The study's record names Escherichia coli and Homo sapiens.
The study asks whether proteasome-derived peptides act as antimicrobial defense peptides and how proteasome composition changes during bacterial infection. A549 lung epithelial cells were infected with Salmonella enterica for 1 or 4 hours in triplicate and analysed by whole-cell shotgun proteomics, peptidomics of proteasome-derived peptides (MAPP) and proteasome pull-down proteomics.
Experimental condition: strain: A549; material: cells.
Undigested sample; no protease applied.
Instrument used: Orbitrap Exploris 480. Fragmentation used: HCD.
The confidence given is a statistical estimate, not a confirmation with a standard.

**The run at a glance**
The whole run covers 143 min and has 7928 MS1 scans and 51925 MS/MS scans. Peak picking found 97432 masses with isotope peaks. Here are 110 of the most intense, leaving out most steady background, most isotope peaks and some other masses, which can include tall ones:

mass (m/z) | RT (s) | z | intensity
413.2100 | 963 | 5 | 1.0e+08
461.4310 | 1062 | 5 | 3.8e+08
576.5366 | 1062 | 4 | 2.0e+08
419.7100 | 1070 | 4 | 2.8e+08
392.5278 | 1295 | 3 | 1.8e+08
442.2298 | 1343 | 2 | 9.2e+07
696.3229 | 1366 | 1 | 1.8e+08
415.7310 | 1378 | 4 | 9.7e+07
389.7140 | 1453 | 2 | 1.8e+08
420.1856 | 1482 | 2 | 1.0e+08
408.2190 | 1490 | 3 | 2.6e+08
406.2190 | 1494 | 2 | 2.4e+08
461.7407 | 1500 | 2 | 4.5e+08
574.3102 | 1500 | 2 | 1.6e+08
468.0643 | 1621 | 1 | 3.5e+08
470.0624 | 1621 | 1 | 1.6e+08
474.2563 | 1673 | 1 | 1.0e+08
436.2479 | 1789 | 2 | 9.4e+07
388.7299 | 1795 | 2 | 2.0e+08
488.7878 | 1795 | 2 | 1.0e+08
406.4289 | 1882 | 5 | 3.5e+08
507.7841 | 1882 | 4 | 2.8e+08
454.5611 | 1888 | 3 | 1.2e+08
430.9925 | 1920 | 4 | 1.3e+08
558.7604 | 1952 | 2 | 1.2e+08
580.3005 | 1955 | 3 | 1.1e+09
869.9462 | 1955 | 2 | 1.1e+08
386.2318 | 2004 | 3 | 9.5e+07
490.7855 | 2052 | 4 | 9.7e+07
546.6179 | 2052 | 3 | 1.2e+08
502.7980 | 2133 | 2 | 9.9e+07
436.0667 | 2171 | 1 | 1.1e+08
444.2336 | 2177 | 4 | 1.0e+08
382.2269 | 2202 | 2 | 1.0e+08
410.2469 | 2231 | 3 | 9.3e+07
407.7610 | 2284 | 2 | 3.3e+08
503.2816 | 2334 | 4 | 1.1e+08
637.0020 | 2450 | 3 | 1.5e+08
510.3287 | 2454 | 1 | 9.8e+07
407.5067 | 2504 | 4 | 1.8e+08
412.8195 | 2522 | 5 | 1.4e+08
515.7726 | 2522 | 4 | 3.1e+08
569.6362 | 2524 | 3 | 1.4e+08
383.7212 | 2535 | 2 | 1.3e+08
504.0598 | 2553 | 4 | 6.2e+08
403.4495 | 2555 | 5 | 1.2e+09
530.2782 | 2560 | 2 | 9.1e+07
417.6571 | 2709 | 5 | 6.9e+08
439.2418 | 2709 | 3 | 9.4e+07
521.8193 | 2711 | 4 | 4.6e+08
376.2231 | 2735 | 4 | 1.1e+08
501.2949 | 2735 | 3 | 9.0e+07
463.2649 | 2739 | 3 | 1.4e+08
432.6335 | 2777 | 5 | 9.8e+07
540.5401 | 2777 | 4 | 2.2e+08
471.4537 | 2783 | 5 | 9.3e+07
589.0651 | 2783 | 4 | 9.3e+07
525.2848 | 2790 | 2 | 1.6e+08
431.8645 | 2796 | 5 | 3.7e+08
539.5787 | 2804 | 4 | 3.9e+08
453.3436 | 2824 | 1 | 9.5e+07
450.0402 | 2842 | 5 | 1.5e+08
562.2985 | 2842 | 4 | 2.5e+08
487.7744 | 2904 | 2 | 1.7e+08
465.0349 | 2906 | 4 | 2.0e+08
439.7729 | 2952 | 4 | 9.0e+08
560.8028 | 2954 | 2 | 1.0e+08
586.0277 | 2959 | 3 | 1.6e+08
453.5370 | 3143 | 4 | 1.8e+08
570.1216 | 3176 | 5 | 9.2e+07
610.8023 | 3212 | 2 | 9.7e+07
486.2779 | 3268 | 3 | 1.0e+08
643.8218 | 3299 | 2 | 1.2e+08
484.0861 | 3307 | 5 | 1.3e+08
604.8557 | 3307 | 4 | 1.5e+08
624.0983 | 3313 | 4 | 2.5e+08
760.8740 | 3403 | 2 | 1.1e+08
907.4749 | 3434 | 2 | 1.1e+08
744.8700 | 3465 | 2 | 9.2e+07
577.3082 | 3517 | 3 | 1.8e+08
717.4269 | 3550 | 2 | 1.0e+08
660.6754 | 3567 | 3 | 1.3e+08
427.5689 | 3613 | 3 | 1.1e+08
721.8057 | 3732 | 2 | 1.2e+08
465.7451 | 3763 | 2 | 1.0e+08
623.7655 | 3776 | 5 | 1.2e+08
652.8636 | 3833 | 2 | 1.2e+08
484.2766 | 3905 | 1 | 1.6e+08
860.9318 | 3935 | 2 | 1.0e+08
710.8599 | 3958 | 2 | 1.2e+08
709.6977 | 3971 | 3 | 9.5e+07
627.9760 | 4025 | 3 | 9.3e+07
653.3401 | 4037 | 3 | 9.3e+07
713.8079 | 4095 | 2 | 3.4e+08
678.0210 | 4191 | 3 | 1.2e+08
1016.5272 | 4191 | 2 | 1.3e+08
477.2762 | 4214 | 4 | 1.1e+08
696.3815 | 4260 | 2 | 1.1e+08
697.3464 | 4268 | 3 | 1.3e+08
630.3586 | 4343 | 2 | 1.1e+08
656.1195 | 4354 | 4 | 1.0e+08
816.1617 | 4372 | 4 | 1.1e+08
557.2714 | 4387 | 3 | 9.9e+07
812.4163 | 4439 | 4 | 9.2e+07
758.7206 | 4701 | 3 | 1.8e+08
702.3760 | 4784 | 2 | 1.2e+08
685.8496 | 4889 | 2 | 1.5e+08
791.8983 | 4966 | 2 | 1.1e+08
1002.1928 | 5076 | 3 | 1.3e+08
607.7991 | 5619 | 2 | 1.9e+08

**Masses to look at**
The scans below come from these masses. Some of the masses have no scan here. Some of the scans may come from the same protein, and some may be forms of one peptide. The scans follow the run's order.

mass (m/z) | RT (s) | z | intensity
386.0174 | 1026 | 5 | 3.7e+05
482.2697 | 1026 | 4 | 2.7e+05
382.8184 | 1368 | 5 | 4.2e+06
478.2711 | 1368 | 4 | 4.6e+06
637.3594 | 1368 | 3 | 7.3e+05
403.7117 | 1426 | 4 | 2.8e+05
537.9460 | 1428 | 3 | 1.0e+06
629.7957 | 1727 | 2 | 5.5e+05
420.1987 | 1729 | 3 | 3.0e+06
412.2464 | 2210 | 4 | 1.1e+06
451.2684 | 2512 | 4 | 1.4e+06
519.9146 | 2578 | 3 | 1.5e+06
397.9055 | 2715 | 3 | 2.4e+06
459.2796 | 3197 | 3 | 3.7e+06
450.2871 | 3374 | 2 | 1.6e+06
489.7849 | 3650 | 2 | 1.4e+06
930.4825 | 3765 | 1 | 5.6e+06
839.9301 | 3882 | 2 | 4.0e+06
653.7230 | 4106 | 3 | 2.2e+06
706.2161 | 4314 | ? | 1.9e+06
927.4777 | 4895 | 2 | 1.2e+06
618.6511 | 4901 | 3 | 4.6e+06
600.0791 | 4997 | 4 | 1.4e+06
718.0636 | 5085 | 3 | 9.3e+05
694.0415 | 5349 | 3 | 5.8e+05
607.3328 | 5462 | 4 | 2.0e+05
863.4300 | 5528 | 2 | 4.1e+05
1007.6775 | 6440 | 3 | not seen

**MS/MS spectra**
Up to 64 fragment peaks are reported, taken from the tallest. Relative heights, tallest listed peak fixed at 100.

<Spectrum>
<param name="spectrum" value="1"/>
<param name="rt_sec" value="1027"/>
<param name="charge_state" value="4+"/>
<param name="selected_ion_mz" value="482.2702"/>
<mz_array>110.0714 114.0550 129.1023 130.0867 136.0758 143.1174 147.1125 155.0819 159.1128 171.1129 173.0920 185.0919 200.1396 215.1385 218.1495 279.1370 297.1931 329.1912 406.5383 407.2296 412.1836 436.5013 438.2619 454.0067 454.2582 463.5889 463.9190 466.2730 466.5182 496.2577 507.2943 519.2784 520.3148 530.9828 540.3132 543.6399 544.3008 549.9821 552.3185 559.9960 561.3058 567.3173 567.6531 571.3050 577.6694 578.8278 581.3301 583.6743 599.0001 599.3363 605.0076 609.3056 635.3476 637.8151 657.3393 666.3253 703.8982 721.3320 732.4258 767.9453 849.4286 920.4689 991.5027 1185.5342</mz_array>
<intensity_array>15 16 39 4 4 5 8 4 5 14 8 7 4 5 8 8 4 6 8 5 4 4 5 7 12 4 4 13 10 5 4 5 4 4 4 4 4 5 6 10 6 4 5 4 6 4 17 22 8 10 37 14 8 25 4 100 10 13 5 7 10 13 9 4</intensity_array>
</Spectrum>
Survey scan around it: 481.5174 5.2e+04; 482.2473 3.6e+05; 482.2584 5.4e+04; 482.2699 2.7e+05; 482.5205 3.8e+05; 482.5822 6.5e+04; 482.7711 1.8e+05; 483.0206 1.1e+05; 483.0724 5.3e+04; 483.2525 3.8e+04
Peaks accounted for:
- y2+, 279.1370
- y3+, 407.2296
- y4+, 520.3148
- y5++, 329.1912
- y13+++, 552.3185
- y14+++, 581.3301
- y15+++, 605.0076
- y15++++, 454.0067
- b1+, 114.0550
- b2+, 185.0919
- b10++, 571.3050
- b11++, 635.3476
- b14+++, 549.9821
- y2-CH4SO+, 215.1385
- y5-CH4SO++, 297.1931
- precursor-CH4SO++++, 466.2730
- imm H, 110.0714
- y15++++ iso1, 454.2582
Ranking:
#1 (ac)-AASAKRKQEEKHLKM(ox)L	99%
Probable second peptide in the scan: LGGPEAAKSDETAAK, charge 3, m/z 482.25; its peaks: y1+ 147.1125, b2+ 171.1129, y2+ 218.1495, y5+ 519.2784, y7+ 721.3320, y8+ 849.4286, y9+ 920.4689, y10+ 991.5027

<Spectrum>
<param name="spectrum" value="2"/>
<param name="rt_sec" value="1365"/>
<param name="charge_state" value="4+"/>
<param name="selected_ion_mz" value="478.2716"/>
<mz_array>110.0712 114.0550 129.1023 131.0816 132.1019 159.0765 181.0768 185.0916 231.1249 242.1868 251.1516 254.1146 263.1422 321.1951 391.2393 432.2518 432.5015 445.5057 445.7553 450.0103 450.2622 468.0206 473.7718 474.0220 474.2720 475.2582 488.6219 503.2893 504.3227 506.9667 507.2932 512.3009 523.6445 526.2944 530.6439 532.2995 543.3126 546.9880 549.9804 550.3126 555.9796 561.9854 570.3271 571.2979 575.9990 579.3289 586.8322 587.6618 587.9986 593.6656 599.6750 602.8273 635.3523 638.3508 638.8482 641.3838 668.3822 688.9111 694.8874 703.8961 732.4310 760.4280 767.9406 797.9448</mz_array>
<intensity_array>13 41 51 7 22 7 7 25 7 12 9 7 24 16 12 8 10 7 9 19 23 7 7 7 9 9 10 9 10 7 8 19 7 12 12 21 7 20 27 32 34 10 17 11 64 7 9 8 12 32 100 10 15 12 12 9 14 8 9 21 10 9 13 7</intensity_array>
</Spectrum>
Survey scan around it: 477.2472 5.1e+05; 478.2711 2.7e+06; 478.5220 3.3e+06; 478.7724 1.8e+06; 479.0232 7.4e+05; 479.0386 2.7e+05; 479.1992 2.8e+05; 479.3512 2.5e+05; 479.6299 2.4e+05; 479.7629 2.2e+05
Compared with scan 1, this peptide measures about 15.99 Da lighter. Recurring here: that scan's b1+, b2+, b10++, b11++ and b14+++. Moved by the same mass, divided by the ion's charge: scan 1's y2+ to 263.1422, y3+ to 391.2393, y4+ to 504.3227, y5++ to 321.1951, y13+++ to 546.9880.
Peaks accounted for:
- y1+, 132.1019
- y2+, 263.1422
- y3+, 391.2393
- y4+, 504.3227
- y5+, 641.3838
- y5++, 321.1951
- y13+++, 546.9880
- y14+++, 575.9990
- y14++++, 432.2518
- y15+++, 599.6750
- y15++++, 450.0103
- b1+, 114.0550
- b2+, 185.0916
- b10++, 571.2979
- b11++, 635.3523
- b13++, 760.4280
- b14+++, 549.9804
- b15+++, 593.6656
- b3-H2O+, 254.1146
- precursor-H2O++++, 473.7718
- precursor-NH3++++, 474.0220
- internal AS-CO, 131.0816
- internal AS, 159.0765
- internal LK, 242.1868
- internal HL, 251.1516
- imm H, 110.0712
- y14++++ iso1, 432.5015
- y15++++ iso1, 450.2622
- precursor-NH3++++ iso1, 474.2720
- b14+++ iso1, 550.3126
Ranking:
#1 (ac)-AASAKRKQEEKHLKML	99%

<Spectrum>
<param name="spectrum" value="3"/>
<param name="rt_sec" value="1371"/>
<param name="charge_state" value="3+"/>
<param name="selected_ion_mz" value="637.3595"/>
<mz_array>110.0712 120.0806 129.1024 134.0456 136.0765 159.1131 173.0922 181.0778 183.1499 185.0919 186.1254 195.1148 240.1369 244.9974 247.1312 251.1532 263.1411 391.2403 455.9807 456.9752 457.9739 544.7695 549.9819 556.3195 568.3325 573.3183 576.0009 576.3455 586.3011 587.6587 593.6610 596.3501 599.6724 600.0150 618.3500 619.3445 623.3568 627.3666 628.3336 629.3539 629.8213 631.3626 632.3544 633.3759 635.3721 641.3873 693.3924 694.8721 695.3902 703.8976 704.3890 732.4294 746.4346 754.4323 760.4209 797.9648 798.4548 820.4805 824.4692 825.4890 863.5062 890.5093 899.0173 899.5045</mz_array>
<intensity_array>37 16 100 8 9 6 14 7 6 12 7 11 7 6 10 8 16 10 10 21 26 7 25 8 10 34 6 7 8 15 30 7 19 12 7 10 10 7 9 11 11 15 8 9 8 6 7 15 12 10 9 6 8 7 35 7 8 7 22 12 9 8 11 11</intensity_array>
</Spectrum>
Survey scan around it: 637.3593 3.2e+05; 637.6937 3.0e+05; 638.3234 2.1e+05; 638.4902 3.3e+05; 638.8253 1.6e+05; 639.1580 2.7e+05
Same neutral mass as scan 2, at another charge and at about the same time. Recurring here: that scan's b2+, b13++, y2+, y3+, y5+ and y14+++.
Peaks accounted for:
- y2+, 263.1411
- y3+, 391.2403
- y5+, 641.3873
- y14++, 863.5062
- y14+++, 576.0009
- y15++, 899.0173
- b2+, 185.0919
- b6+, 627.3666
- b13++, 760.4209
- b14++, 824.4692
- y15-NH3++, 890.5093
- b12-H2O++, 694.8721
- precursor-H2O+++, 631.3626
- imm H, 110.0712
Ranking:
#1 (ac)-AASAKRKQEEKHLKML	90%

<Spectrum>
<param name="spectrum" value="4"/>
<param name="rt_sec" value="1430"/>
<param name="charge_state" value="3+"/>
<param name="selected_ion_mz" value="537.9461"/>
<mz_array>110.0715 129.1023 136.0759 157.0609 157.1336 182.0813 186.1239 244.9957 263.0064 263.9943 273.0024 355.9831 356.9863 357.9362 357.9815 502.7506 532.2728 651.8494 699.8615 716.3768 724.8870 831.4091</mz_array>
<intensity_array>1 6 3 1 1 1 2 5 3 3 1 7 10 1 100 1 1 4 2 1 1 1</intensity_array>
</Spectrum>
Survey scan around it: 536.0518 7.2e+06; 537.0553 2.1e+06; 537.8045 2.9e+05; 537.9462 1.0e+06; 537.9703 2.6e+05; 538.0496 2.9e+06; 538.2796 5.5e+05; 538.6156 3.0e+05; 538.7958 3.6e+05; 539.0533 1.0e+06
Peaks accounted for:
- y1+, 182.0813
- y11++, 699.8615
- b8++, 502.7506
- b11++, 651.8494
- a2+, 186.1239
- precursor-NH3+++, 532.2728
- imm Y, 136.0759
Ranking:
#1 NVGEYRREAVKQY	90%

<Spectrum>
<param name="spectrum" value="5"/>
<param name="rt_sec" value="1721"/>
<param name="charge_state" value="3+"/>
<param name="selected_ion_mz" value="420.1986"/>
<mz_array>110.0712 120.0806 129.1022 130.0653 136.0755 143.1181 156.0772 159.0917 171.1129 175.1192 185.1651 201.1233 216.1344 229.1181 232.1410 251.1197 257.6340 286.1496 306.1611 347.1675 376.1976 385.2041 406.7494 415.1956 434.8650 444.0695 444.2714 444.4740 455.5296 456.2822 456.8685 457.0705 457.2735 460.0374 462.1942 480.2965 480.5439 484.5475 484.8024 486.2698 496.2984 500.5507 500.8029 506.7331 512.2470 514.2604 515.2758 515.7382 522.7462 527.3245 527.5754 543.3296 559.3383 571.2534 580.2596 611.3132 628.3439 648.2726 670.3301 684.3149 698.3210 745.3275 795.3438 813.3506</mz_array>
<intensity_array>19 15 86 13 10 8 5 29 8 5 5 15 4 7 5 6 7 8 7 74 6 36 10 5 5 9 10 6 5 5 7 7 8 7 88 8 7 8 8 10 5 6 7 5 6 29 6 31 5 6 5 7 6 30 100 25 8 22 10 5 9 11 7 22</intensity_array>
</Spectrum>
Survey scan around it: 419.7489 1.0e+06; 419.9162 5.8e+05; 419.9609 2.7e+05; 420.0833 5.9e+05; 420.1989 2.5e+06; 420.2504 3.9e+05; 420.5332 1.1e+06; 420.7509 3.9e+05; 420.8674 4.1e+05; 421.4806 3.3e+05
Peaks accounted for:
- y3+, 347.1675
- y4+, 462.1942
- y5+, 648.2726
- y6+, 745.3275
- y8++, 515.7382
- y9++, 580.2596
- b2+, 229.1181
- b4+, 514.2604
- b4++, 257.6340
- b5+, 611.3132
- b5++, 306.1611
- y8-H2O++, 506.7331
- y9-H2O++, 571.2534
- a2+, 201.1233
- a4+, 486.2698
- internal ER, 286.1496
- internal ERE, 415.1956
- internal EREP, 512.2470
- imm W, 159.0917
Ranking:
#1 VEREPWDGRD	99%

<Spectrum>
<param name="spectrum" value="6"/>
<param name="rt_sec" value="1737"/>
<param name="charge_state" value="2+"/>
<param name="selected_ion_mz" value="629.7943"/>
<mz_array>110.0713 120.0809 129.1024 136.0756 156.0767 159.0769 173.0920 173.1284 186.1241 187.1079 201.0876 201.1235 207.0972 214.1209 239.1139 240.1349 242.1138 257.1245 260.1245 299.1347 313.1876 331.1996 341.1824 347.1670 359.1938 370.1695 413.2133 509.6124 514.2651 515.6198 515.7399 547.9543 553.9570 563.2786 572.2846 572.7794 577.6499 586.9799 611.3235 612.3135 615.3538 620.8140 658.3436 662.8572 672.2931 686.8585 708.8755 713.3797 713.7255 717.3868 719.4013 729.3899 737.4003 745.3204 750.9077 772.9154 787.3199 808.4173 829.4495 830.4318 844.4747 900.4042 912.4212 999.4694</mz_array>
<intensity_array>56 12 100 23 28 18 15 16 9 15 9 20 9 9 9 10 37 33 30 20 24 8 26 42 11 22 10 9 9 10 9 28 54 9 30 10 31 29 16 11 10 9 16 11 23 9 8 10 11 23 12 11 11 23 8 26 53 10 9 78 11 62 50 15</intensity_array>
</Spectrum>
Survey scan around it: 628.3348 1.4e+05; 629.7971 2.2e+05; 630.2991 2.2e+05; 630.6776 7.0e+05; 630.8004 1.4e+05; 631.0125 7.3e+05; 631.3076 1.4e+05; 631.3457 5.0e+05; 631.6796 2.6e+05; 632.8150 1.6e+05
Peaks accounted for:
- y1+, 156.0767
- y2+, 257.1245
- y4+, 413.2133
- y7+, 672.2931
- y8+, 787.3199
- y9+, 900.4042
- y10+, 999.4694
- b2+, 159.0769
- b3+, 260.1245
- b4+, 359.1938
- y2-H2O+, 239.1139
- b3-H2O+, 242.1138
- b4-H2O+, 341.1824
- a4+, 331.1996
- imm H, 110.0713
Ranking:
#1 TGTVIDSGDGVTH	90%

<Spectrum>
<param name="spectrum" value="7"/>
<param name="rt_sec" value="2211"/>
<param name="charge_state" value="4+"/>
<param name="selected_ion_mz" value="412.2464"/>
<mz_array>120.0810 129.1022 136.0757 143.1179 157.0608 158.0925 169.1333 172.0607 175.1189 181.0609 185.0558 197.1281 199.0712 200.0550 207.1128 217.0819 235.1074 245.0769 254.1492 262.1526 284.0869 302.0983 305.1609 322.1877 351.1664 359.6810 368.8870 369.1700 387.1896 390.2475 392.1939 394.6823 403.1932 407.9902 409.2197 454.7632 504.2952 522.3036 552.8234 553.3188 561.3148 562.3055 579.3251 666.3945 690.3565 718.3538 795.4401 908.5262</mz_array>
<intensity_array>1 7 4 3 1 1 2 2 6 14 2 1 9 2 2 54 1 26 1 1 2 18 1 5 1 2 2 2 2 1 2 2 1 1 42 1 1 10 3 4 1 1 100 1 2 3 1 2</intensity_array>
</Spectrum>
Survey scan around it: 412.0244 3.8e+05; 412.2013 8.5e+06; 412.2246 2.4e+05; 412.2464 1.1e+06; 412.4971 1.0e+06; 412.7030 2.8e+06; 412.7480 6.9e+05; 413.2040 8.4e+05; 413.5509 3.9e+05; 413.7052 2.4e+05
Peaks accounted for:
- y1+, 175.1189
- y2+, 262.1526
- y3+, 390.2475
- y4+, 553.3188
- y5+, 666.3945
- y6+, 795.4401
- y7+, 908.5262
- y7++, 454.7632
- y8++, 504.2952
- y9++, 552.8234
- y9+++, 368.8870
- y1-NH3+, 158.0925
- precursor-NH3++++, 407.9902
- imm Y, 136.0757
Ranking:
#1 KDVAKPVIELYKSR	90%

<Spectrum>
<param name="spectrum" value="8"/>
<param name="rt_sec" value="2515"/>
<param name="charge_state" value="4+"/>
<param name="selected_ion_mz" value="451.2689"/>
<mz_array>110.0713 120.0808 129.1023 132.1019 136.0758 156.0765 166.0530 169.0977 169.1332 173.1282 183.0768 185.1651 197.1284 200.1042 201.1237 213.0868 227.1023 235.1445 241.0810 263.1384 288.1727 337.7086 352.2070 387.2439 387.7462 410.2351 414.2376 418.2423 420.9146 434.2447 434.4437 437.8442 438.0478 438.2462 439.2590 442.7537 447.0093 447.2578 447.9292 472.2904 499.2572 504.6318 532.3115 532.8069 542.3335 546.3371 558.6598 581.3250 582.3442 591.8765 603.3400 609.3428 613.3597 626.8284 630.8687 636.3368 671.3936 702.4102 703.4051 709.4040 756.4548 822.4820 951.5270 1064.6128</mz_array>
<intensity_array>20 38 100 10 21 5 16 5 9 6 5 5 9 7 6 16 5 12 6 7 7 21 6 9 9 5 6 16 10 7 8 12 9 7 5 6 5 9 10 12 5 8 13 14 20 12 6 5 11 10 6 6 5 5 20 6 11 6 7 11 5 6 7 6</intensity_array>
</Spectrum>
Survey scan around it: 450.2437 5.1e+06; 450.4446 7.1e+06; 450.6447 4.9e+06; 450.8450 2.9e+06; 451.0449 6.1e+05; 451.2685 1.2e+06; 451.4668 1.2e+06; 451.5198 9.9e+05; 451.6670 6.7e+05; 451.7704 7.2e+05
Relative to scan 7, this peptide measures about 156.09 Da heavier. Moved by the same mass: scan 7's y2+ to 418.2423 (y4+ here), y3+ to 546.3371 (y5+ here), y4+ to 709.4040 (y6+ here), y5+ to 822.4820 (y7+ here), y6+ to 951.5270 (y8+ here).
Peaks accounted for:
- y4+, 418.2423
- y5+, 546.3371
- y6+, 709.4040
- y7+, 822.4820
- y8+, 951.5270
- y9+, 1064.6128
- y9++, 532.8069
- y10++, 582.3442
- y11++, 630.8687
- y11+++, 420.9146
- y15+++, 558.6598
- b4+, 414.2376
- b5+, 542.3335
- b2-NH3+, 227.1023
- precursor-NH3++++, 447.0093
- internal PVIE, 439.2590
- imm Y, 136.0758
- precursor-NH3++++ iso1, 447.2578
Ranking:
#1 KDVAKPVIELYKSRGV	99%

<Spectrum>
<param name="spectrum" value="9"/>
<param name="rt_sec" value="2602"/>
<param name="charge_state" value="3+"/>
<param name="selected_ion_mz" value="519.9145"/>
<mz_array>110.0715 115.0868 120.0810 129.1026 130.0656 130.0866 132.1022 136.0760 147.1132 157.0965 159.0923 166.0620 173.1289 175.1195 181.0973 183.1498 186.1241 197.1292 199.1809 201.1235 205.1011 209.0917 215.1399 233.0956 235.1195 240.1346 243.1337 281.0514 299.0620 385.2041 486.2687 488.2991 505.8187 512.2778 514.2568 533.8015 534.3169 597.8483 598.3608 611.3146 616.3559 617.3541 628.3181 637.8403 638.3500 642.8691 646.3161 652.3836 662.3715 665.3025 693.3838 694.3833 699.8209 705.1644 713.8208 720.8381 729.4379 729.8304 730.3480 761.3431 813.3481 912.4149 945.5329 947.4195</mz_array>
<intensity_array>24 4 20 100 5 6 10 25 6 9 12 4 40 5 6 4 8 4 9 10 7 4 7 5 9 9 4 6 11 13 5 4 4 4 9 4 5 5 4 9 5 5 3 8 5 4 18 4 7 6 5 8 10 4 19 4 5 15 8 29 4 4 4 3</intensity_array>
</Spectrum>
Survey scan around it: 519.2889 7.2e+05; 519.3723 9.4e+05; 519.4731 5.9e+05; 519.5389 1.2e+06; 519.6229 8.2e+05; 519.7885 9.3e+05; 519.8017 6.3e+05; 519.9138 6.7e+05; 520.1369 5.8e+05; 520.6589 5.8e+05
Relative to scan 5, the neutral mass is about 299.15 Da heavier. The peaks in common include scan 5's b4+ and b5+. Moved by the same mass, divided by the ion's charge: that scan's y3+ to 646.3161 (y6+ here), y4+ to 761.3431 (y7+ here), y5+ to 947.4195 (y8+ here), y8++ to 665.3025 (y11++ here), y9++ to 729.8304 (y12++ here).
Peaks accounted for:
- y1+, 132.1022
- y6+, 646.3161
- y7+, 761.3431
- y8+, 947.4195
- y11++, 665.3025
- y12++, 729.8304
- b4+, 514.2568
- b5+, 611.3146
- b7+, 912.4149
- b12++, 713.8208
- y2-H2O+, 243.1337
- y12-H2O++, 720.8381
- a2+, 201.1235
- a4+, 486.2687
- imm W, 159.0923
Ranking:
#1 VEREPWDGRDGEL	99%

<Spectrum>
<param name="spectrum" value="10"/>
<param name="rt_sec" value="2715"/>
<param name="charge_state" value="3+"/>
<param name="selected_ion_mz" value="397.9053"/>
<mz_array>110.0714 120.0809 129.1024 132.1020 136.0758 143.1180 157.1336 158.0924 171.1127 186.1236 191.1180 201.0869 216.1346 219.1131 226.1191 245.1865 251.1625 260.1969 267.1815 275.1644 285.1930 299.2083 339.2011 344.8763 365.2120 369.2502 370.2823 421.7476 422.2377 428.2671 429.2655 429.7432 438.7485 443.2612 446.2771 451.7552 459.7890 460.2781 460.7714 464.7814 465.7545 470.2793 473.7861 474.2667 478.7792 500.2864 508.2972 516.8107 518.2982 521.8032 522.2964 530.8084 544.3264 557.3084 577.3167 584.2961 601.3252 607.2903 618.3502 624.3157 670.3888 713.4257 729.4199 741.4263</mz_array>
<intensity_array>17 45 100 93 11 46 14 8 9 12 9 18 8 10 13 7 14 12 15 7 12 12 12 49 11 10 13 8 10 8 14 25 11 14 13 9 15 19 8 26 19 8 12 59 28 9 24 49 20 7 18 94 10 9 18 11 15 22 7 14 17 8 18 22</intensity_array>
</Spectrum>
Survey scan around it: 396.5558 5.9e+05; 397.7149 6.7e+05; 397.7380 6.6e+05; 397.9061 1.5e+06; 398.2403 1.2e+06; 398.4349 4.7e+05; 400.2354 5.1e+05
Peaks accounted for:
- y1+, 132.1020
- y2+, 245.1865
- b4+, 470.2793
- b5+, 601.3252
- b6+, 729.4199
- b6++, 365.2120
- b7++, 438.7485
- b8++, 474.2667
- b9++, 530.8084
- b5-NH3+, 584.2961
- b7-H2O++, 429.7432
- b8-NH3++, 465.7545
- b9-H2O++, 521.8032
- b9-NH3++, 522.2964
- a2+, 158.0924
- imm F, 120.0809
Ranking:
#1 NARKMKFALL	99%

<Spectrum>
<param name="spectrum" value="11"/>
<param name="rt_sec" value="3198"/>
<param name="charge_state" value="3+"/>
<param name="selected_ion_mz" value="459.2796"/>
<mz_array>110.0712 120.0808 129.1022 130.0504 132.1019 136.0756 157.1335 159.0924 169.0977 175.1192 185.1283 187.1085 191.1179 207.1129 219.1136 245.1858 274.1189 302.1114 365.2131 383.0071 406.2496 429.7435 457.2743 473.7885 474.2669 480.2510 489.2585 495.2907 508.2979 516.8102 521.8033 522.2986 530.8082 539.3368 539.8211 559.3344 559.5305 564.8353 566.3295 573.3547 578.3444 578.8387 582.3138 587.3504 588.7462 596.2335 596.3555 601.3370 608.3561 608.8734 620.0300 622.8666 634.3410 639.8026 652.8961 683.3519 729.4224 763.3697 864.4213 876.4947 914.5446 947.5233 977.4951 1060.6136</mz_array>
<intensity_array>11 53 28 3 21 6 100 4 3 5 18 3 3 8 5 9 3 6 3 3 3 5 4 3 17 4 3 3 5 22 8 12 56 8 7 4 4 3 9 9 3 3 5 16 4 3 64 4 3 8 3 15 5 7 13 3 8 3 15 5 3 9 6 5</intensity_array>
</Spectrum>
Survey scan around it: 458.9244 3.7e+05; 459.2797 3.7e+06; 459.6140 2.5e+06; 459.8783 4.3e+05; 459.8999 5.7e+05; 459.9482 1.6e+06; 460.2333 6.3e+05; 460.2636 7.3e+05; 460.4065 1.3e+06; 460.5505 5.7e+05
Compared with scan 10, the neutral mass is about 184.12 Da heavier. The peaks in common include that scan's y1+ and y2+. Moved by the same mass, divided by the ion's charge: scan 10's b6++ to 457.2743 (b8++ here), b7++ to 530.8082 (b9++ here), b8++ to 566.3295 (b10++ here), b9++ to 622.8666 (b11++ here).
Peaks accounted for:
- y1+, 132.1019
- y2+, 245.1858
- y9++, 539.3368
- y10++, 596.3555
- y11++, 652.8961
- b2+, 185.1283
- b8++, 457.2743
- b9+, 1060.6136
- b9++, 530.8082
- b10++, 566.3295
- b11++, 622.8666
- b5-H2O+, 508.2979
- b9-H2O++, 521.8033
- b9-NH3++, 522.2986
- a2+, 157.1335
- internal FA-CO, 191.1179
- internal FA, 219.1136
- imm F, 120.0808
Ranking:
#1 AINARKMKFALL	99%

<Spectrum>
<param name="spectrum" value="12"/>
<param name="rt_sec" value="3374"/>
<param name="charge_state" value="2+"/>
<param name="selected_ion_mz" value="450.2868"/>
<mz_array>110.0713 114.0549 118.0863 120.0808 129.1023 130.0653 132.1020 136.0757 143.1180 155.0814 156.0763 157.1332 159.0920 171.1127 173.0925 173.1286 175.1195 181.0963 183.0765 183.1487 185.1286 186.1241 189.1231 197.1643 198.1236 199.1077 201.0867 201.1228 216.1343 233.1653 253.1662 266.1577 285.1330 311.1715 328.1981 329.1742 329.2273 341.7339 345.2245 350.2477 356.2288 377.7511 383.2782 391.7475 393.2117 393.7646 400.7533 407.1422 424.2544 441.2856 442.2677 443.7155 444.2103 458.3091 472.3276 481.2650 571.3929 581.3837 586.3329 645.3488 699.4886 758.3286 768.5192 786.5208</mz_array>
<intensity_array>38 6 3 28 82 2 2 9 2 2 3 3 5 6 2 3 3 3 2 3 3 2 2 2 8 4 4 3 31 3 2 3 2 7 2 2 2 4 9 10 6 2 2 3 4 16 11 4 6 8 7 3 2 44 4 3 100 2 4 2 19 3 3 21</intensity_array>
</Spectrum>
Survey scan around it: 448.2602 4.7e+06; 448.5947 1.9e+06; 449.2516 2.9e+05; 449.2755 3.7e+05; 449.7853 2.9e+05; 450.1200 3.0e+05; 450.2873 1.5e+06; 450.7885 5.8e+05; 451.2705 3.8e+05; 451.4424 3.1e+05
Peaks accounted for:
- y1+, 118.0863
- y2+, 189.1231
- y3+, 345.2245
- y4+, 458.3091
- y5+, 571.3929
- y6+, 699.4886
- y6++, 350.2477
- y7+, 786.5208
- y7++, 393.7646
- b1+, 114.0549
- b2+, 201.0867
- b4+, 442.2677
- b6++, 356.2288
- b7++, 391.7475
- y2-H2O+, 171.1127
- y3-NH3+, 328.1981
- y6-NH3++, 341.7339
- b2-H2O+, 183.0765
- b3-H2O+, 311.1715
- b4-H2O+, 424.2544
- a2+, 173.0925
- precursor-H2O++, 441.2856
- internal SK-H2O, 198.1236
- internal SK, 216.1343
- internal LLR, 383.2782
Ranking:
#1 (ac)-ASKLLRAV	99%

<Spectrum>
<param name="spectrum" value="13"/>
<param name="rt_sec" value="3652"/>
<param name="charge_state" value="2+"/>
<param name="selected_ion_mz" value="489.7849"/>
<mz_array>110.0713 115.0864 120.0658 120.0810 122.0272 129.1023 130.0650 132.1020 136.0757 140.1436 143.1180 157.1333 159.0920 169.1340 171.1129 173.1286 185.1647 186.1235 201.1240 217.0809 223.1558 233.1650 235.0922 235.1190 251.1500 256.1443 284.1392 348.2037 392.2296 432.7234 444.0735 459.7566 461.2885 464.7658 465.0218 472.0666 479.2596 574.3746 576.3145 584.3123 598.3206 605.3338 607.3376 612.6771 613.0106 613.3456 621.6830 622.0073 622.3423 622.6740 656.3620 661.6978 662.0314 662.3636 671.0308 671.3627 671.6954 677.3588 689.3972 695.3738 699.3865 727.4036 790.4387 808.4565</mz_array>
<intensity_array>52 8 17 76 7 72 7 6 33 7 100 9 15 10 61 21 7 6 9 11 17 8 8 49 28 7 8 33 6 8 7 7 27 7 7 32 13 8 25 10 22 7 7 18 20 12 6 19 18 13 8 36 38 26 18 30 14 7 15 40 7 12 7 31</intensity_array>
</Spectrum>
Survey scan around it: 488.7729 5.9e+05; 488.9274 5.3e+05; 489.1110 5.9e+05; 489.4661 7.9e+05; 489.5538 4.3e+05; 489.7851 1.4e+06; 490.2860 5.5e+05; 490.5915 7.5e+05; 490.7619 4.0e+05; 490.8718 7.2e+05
Peaks accounted for:
- y1+, 120.0658
- y2+, 235.0922
- y5+, 598.3206
- y6+, 695.3738
- y7+, 808.4565
- b2+, 171.1129
- y2-H2O+, 217.0809
- y6-H2O+, 677.3588
- a2+, 143.1180
- internal LPH, 348.2037
- internal LPHI, 461.2885
- internal HILD, 479.2596
- internal PHILD, 576.3145
- imm H, 110.0713
Ranking:
#1 AVLPHILDT	99%

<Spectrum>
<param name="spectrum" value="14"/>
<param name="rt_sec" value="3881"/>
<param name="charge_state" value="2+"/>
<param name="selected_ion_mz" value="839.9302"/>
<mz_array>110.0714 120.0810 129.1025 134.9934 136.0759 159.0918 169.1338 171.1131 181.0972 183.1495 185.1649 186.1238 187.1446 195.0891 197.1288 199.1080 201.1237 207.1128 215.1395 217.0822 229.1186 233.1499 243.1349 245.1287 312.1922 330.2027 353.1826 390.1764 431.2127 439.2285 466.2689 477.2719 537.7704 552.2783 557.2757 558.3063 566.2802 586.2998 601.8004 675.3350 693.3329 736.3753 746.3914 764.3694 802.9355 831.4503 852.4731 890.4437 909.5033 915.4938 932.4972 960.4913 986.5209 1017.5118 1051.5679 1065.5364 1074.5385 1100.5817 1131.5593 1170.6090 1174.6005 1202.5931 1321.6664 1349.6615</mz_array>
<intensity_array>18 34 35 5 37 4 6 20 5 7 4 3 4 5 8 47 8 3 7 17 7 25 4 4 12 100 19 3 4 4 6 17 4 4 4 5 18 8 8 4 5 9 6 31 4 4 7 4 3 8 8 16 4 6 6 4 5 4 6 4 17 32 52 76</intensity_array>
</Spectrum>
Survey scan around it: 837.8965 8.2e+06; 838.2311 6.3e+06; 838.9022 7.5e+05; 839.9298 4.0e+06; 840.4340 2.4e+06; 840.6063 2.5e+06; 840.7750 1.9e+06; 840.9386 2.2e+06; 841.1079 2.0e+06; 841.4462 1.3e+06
Peaks accounted for:
- y2+, 233.1499
- y3+, 330.2027
- y4+, 477.2719
- y10+, 915.4938
- b7+, 693.3329
- b8+, 764.3694
- b9++, 431.2127
- b10+, 960.4913
- b11+, 1017.5118
- b12+, 1074.5385
- b12++, 537.7704
- b13+, 1131.5593
- b13++, 566.2802
- b14+, 1202.5931
- b14++, 601.8004
- b15+, 1349.6615
- b15++, 675.3350
- y2-H2O+, 215.1395
- y3-H2O+, 312.1922
- b13-H2O++, 557.2757
- a2+, 207.1128
- a8+, 736.3753
- a10+, 932.4972
- a14+, 1174.6005
- a15+, 1321.6664
- internal PV-CO, 169.1338
- internal PT-CO, 171.1131
- internal PT-H2O, 181.0972
- internal PV, 197.1288
- internal PT, 199.1080
- internal FP, 245.1287
- internal PVGGGA, 439.2285
- imm F, 120.0810
Ranking:
#1 SFGRGSTAPVGGGAFPTI	99%

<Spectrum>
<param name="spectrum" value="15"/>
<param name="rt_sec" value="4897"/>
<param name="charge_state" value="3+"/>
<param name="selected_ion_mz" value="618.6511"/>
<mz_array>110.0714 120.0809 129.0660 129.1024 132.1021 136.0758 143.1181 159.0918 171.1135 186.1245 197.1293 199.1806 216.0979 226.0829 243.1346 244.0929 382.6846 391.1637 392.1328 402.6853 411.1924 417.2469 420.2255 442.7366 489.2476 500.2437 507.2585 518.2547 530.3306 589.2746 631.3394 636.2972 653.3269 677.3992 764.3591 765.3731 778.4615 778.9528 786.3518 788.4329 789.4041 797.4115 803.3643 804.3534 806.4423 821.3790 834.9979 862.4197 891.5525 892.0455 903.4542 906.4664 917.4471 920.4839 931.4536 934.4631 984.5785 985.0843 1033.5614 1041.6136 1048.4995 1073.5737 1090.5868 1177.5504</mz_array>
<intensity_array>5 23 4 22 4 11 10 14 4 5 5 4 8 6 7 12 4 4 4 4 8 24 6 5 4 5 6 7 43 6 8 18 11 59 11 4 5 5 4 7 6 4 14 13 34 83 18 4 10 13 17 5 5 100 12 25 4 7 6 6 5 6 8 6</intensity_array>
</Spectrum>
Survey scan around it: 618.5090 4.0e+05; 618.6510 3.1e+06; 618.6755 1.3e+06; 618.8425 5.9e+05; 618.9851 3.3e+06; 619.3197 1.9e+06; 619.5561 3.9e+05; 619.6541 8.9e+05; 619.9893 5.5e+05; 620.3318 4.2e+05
Peaks accounted for:
- y1+, 132.1021
- y3+, 417.2469
- y4+, 530.3306
- y5+, 677.3992
- y6+, 806.4423
- y7+, 920.4839
- y8+, 1033.5614
- y9+, 1090.5868
- b2+, 186.1245
- b4+, 420.2255
- b5+, 507.2585
- b6+, 636.2972
- b7+, 764.3591
- b7++, 382.6846
- b8+, 821.3790
- b8++, 411.1924
- b9+, 934.4631
- b10+, 1048.4995
- b11+, 1177.5504
- b11++, 589.2746
- b14++, 797.4115
- y2-H2O+, 243.1346
- y6-H2O+, 788.4329
- y7-NH3+, 903.4542
- y9-NH3+, 1073.5737
- b5-H2O+, 489.2476
- b8-H2O+, 803.3643
- b8-NH3+, 804.3534
- b8-NH3++, 402.6853
- b9-NH3+, 917.4471
- a9+, 906.4664
- internal GI-CO, 143.1181
- internal GI, 171.1135
- internal NE-CO, 216.0979
- internal NE-H2O, 226.0829
- internal NE, 244.0929
- internal NEF, 391.1637
- imm F, 120.0809
Ranking:
#1 KGSFSEQGINEFLREL	99%

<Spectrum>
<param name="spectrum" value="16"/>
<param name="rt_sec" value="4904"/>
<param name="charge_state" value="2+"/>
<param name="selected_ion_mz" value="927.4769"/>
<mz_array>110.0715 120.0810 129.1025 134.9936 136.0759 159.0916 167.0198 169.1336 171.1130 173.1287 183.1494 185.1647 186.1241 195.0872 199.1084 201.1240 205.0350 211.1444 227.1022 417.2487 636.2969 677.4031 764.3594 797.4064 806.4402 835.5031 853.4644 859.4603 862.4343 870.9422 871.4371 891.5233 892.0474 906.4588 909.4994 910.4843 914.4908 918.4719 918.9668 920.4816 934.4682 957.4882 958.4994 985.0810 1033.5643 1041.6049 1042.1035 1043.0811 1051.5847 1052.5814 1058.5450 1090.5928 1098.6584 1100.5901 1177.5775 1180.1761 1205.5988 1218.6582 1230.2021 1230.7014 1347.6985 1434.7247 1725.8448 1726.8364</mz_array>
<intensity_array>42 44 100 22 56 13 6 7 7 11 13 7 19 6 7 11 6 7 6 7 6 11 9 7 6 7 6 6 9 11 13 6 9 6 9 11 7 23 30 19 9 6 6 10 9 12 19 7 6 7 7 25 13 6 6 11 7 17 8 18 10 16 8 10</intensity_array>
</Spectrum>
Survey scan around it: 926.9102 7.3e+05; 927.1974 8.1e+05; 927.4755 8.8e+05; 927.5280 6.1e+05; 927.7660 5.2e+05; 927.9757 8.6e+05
Same neutral mass as scan 15, in a different charge state and at about the same time. The peaks in common include that scan's b9+, b14++, y3+, y5+, y6+, y7+, y8+ and y9+.
Peaks accounted for:
- y3+, 417.2487
- y5+, 677.4031
- y6+, 806.4402
- y7+, 920.4816
- y8+, 1033.5643
- y9+, 1090.5928
- y10+, 1218.6582
- y11+, 1347.6985
- y12+, 1434.7247
- y15+, 1725.8448
- b2+, 186.1241
- b6+, 636.2969
- b7+, 764.3594
- b9+, 934.4682
- b14++, 797.4064
- precursor-H2O++, 918.4719
- precursor-NH3++, 918.9668
- imm F, 120.0810
- y15+ iso1, 1726.8364
Ranking:
#1 KGSFSEQGINEFLREL	99%

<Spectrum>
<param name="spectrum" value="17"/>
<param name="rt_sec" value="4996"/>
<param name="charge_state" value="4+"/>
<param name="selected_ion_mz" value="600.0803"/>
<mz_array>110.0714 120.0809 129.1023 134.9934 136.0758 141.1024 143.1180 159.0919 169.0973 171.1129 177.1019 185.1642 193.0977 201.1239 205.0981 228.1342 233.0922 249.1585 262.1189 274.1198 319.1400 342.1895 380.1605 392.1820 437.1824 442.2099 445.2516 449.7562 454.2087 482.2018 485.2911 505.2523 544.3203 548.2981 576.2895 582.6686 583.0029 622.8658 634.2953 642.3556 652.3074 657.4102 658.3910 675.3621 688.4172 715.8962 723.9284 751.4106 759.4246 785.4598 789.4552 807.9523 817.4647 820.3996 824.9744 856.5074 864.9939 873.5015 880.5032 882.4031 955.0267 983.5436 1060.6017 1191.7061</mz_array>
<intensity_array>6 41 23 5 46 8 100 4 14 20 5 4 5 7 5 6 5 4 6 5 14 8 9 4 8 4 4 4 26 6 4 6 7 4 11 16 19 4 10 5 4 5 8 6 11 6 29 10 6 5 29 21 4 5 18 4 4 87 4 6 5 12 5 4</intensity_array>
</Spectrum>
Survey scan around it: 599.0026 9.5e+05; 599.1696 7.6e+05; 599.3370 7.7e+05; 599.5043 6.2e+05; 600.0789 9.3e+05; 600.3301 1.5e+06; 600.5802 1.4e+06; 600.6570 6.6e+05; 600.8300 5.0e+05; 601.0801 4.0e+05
Peaks accounted for:
- y10+, 1191.7061
- y12++, 688.4172
- y13++, 723.9284
- y14++, 789.4552
- y15++, 824.9744
- y16++, 873.5015
- y16+++, 582.6686
- y17++, 955.0267
- y18++, 983.5436
- b2+, 171.1129
- b3+, 228.1342
- b7+, 652.3074
- b9+, 820.3996
- y16-NH3++, 864.9939
- b7-H2O+, 634.2953
- a2+, 143.1180
- internal PA-CO, 141.1024
- internal PA, 169.0973
- internal GF-CO, 177.1019
- internal GF, 205.0981
- internal GGF, 262.1189
- internal AMA, 274.1198
- internal GGFG, 319.1400
- internal NAR, 342.1895
- internal PAMAA, 442.2099
- imm F, 120.0809
- imm Y, 136.0758
- y16+++ iso1, 583.0029
Ranking:
#1 GIGGFGYPAMAAINARKMKFALL	90%

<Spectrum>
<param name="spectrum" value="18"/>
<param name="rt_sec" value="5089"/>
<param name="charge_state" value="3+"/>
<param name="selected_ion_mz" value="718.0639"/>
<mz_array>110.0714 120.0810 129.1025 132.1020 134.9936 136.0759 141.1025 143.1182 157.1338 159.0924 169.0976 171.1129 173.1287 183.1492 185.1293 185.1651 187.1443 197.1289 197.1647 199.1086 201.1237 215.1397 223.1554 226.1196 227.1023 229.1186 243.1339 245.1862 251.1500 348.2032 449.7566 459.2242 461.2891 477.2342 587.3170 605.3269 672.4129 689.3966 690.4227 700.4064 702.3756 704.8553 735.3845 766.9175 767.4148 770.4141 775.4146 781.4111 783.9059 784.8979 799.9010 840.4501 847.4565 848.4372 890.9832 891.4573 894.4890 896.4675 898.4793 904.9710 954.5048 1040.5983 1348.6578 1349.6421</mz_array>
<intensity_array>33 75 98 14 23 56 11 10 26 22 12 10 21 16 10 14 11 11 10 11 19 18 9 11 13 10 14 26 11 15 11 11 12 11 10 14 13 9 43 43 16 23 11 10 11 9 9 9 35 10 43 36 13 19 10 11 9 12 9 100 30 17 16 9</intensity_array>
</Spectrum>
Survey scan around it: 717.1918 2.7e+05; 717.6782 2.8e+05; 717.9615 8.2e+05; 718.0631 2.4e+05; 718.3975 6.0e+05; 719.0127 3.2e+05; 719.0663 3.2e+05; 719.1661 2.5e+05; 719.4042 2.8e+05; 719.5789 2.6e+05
Peaks accounted for:
- y1+, 132.1020
- y2+, 245.1862
- b3+, 348.2032
- b4+, 461.2891
- b6+, 689.3966
- b14++, 702.3756
- b15++, 783.9059
- b16++, 840.4501
- b17++, 904.9710
- b18++, 954.5048
- y17-NH3++, 894.4890
- a2+, 183.1492
- imm H, 110.0714
- imm Y, 136.0759
Ranking:
#1 LPHILDTGAAGRNSYLEVLL	99%

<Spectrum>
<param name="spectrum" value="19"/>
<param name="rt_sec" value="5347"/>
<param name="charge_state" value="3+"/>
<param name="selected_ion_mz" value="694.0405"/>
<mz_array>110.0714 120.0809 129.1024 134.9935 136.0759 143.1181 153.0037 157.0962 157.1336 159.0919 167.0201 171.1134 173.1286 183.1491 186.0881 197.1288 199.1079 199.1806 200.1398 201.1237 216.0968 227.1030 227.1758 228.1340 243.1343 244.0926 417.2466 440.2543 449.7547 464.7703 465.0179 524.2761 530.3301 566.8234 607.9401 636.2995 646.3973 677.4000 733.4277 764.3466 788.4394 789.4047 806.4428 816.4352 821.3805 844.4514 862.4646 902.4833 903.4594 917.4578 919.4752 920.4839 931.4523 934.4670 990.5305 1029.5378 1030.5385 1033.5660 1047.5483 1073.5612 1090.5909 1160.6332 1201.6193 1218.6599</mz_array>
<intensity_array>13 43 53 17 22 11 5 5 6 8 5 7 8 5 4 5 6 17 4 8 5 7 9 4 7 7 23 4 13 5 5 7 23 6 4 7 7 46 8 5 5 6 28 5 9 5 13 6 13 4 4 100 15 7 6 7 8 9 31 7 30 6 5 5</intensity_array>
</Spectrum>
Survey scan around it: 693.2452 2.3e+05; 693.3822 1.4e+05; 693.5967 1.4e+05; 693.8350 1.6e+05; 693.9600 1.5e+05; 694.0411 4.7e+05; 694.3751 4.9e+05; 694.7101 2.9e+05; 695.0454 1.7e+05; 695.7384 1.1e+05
Against scan 16, the neutral mass is about 226.16 Da heavier. The peaks in common include that scan's y3+, y5+, y6+, y7+, y8+, y9+ and y10+. Moved by the same mass: that scan's b6+ to 862.4646 (b8+ here), b7+ to 990.5305 (b9+ here), b9+ to 1160.6332 (b11+ here).
Peaks accounted for:
- y3+, 417.2466
- y4+, 530.3301
- y5+, 677.4000
- y6+, 806.4428
- y7+, 920.4839
- y8+, 1033.5660
- y9+, 1090.5909
- y10+, 1218.6599
- b2+, 227.1758
- b6+, 646.3973
- b7+, 733.4277
- b8+, 862.4646
- b9+, 990.5305
- b10+, 1047.5483
- b10++, 524.2761
- b11+, 1160.6332
- y2-H2O+, 243.1343
- y7-H2O+, 902.4833
- y7-NH3+, 903.4594
- y9-NH3+, 1073.5612
- y10-NH3+, 1201.6193
- b8-H2O+, 844.4514
- b10-H2O+, 1029.5378
- a2+, 199.1806
- internal GI-CO, 143.1181
- internal GI, 171.1134
- internal QG, 186.0881
- internal IN-CO, 200.1398
- internal NE-CO, 216.0968
- internal IN, 228.1340
- internal NE, 244.0926
- imm F, 120.0809
- b10-H2O+ iso1, 1030.5385
Ranking:
#1 LLKGSFSEQGINEFLREL	99%

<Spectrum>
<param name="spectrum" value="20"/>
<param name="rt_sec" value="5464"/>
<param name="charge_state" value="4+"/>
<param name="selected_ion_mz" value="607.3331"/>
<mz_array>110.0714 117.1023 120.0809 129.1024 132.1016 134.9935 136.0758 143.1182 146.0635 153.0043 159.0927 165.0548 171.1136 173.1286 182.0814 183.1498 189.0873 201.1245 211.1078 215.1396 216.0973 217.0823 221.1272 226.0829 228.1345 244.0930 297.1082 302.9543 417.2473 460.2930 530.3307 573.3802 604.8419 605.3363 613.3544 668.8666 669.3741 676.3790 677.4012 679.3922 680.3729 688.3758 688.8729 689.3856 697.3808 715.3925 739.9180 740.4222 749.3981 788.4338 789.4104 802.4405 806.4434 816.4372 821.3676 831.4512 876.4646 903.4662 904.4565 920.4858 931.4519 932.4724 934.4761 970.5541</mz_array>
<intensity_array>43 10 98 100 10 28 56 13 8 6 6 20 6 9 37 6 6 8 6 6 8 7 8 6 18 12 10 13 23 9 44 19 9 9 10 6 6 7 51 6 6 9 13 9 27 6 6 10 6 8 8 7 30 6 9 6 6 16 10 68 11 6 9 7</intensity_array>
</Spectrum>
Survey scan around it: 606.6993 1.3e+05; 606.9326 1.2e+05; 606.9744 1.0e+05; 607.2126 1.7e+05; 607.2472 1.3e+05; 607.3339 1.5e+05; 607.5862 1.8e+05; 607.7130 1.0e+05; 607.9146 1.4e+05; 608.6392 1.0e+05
Against scan 19, the neutral mass is about 346.20 Da heavier. The peaks in common include scan 19's y3+, y4+, y5+, y6+ and y7+. Shifted by that mass, divided by the ion's charge: that scan's b2+ to 573.3802 (b5+ here), b10++ to 697.3808 (b13++ here).
Peaks accounted for:
- y1+, 132.1016
- y3+, 417.2473
- y4+, 530.3307
- y5+, 677.4012
- y6+, 806.4434
- y7+, 920.4858
- b4+, 460.2930
- b5+, 573.3802
- b11++, 604.8419
- b12++, 668.8666
- b13++, 697.3808
- y6-H2O+, 788.4338
- y6-NH3+, 789.4104
- y7-NH3+, 903.4662
- b13-H2O++, 688.3758
- b13-NH3++, 688.8729
- internal GI-CO, 143.1182
- internal GI, 171.1136
- internal SE-CO, 189.0873
- internal NE-CO, 216.0973
- internal SE, 217.0823
- internal NE-H2O, 226.0829
- internal IN, 228.1345
- internal NE, 244.0930
- imm F, 120.0809
- b12++ iso1, 669.3741
Ranking:
#1 KFALLKGSFSEQGINEFLREL	99%

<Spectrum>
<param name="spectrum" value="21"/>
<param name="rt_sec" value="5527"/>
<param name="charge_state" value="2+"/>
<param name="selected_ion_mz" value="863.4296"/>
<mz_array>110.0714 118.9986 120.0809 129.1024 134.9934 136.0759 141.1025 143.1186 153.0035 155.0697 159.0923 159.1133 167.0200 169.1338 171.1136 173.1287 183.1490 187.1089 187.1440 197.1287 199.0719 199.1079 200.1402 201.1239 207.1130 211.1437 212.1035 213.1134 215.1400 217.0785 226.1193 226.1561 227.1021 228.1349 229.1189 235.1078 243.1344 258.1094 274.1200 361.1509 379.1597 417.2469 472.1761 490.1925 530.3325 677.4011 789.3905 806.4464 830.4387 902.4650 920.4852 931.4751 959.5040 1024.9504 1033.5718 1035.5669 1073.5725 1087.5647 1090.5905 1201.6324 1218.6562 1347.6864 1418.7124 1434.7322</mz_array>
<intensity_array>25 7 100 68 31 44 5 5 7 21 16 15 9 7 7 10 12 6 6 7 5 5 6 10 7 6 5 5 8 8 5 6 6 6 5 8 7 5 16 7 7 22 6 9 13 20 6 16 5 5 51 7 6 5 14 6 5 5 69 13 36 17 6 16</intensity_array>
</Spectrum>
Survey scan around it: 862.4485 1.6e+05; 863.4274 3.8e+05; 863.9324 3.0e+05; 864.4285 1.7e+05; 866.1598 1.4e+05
Against scan 15, the neutral mass is about 128.09 Da lighter. The peaks in common include scan 15's y3+, y4+, y5+, y6+, y7+, y8+ and y9+.
Peaks accounted for:
- y3+, 417.2469
- y4+, 530.3325
- y5+, 677.4011
- y6+, 806.4464
- y7+, 920.4852
- y8+, 1033.5718
- y9+, 1090.5905
- y10+, 1218.6562
- y11+, 1347.6864
- y12+, 1434.7322
- b4+, 379.1597
- y2-H2O+, 243.1344
- y7-H2O+, 902.4650
- y9-NH3+, 1073.5725
- y10-NH3+, 1201.6324
- b3-H2O+, 274.1200
- b4-H2O+, 361.1509
- b5-H2O+, 490.1925
- internal GI-CO, 143.1186
- internal GI, 171.1136
- internal IN-CO, 200.1402
- internal SF-CO, 207.1130
- internal IN, 228.1349
- internal SF, 235.1078
- internal EQ, 258.1094
- imm F, 120.0809
Ranking:
#1 GSFSEQGINEFLREL	99%

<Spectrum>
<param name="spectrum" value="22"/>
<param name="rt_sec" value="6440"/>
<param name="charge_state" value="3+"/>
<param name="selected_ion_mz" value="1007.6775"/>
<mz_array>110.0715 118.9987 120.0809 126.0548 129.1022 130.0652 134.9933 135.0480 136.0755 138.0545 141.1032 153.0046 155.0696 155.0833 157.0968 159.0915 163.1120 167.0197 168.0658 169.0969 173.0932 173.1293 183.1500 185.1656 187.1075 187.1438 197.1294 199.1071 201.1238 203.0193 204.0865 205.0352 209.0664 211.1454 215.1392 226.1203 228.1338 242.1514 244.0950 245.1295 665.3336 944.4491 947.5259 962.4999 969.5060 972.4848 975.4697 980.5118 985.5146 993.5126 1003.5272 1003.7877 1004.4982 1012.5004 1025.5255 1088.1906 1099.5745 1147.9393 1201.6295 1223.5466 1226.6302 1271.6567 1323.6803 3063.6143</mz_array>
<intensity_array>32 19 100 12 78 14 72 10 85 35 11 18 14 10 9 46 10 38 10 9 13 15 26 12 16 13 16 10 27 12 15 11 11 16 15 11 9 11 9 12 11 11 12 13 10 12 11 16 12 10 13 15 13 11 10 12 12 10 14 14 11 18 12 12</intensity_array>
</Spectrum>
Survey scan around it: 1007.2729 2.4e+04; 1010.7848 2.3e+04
Peaks accounted for: no assignments
Ranking: unassigned

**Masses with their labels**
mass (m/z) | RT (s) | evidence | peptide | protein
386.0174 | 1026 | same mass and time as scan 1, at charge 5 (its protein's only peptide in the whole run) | (ac)-AASAKRKQEEKHLKM(ox)L | AGFG1 (rests on one peptide)
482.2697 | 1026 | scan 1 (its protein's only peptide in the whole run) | (ac)-AASAKRKQEEKHLKM(ox)L | AGFG1 (rests on one peptide)
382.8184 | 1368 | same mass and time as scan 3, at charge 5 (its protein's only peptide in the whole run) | (ac)-AASAKRKQEEKHLKML | AGFG1 (rests on one peptide)
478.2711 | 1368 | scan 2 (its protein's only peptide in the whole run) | (ac)-AASAKRKQEEKHLKML | AGFG1 (rests on one peptide)
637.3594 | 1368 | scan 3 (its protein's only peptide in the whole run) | (ac)-AASAKRKQEEKHLKML | AGFG1 (rests on one peptide)
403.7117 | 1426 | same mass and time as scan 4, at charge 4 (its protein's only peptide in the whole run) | NVGEYRREAVKQY | PFKFB3 (rests on one peptide)
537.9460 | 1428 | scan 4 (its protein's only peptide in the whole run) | NVGEYRREAVKQY | PFKFB3 (rests on one peptide)
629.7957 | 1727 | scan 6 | TGTVIDSGDGVTH | -
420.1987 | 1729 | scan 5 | VEREPWDGRD | PDIA6
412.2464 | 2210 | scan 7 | KDVAKPVIELYKSR | AK4
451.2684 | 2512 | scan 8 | KDVAKPVIELYKSRGV | AK4
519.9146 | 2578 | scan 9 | VEREPWDGRDGEL | PDIA6
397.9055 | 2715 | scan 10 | NARKMKFALL | PDIA6
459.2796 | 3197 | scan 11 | AINARKMKFALL | PDIA6
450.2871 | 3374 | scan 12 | (ac)-ASKLLRAV | AK4
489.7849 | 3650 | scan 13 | AVLPHILDT | PDIA6
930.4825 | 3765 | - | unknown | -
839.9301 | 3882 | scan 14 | SFGRGSTAPVGGGAFPTI | PDIA6
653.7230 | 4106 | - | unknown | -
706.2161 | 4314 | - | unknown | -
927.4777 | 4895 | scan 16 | KGSFSEQGINEFLREL | PDIA6
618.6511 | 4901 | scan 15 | KGSFSEQGINEFLREL | PDIA6
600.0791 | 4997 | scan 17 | GIGGFGYPAMAAINARKMKFALL | PDIA6
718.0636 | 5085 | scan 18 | LPHILDTGAAGRNSYLEVLL | PDIA6
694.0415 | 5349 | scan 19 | LLKGSFSEQGINEFLREL | PDIA6
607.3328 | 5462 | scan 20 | KFALLKGSFSEQGINEFLREL | PDIA6
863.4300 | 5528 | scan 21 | GSFSEQGINEFLREL | PDIA6
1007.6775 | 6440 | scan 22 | unknown | -

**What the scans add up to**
- Scans 5, 9, 10, 11, 13, 14, 15, 16, 17, 18, 19, 20 and 21: 12 peptides of Protein disulfide-isomerase A6 (PDIA6, Q15084). These scans cover residues 300-321 and 350-419 of its 440 residues.
- Scans 7, 8 and 12: 3 peptides of Adenylate kinase 4, mitochondrial (AK4, P27144). These scans cover residues 2-9 and 175-190 of its 223 residues.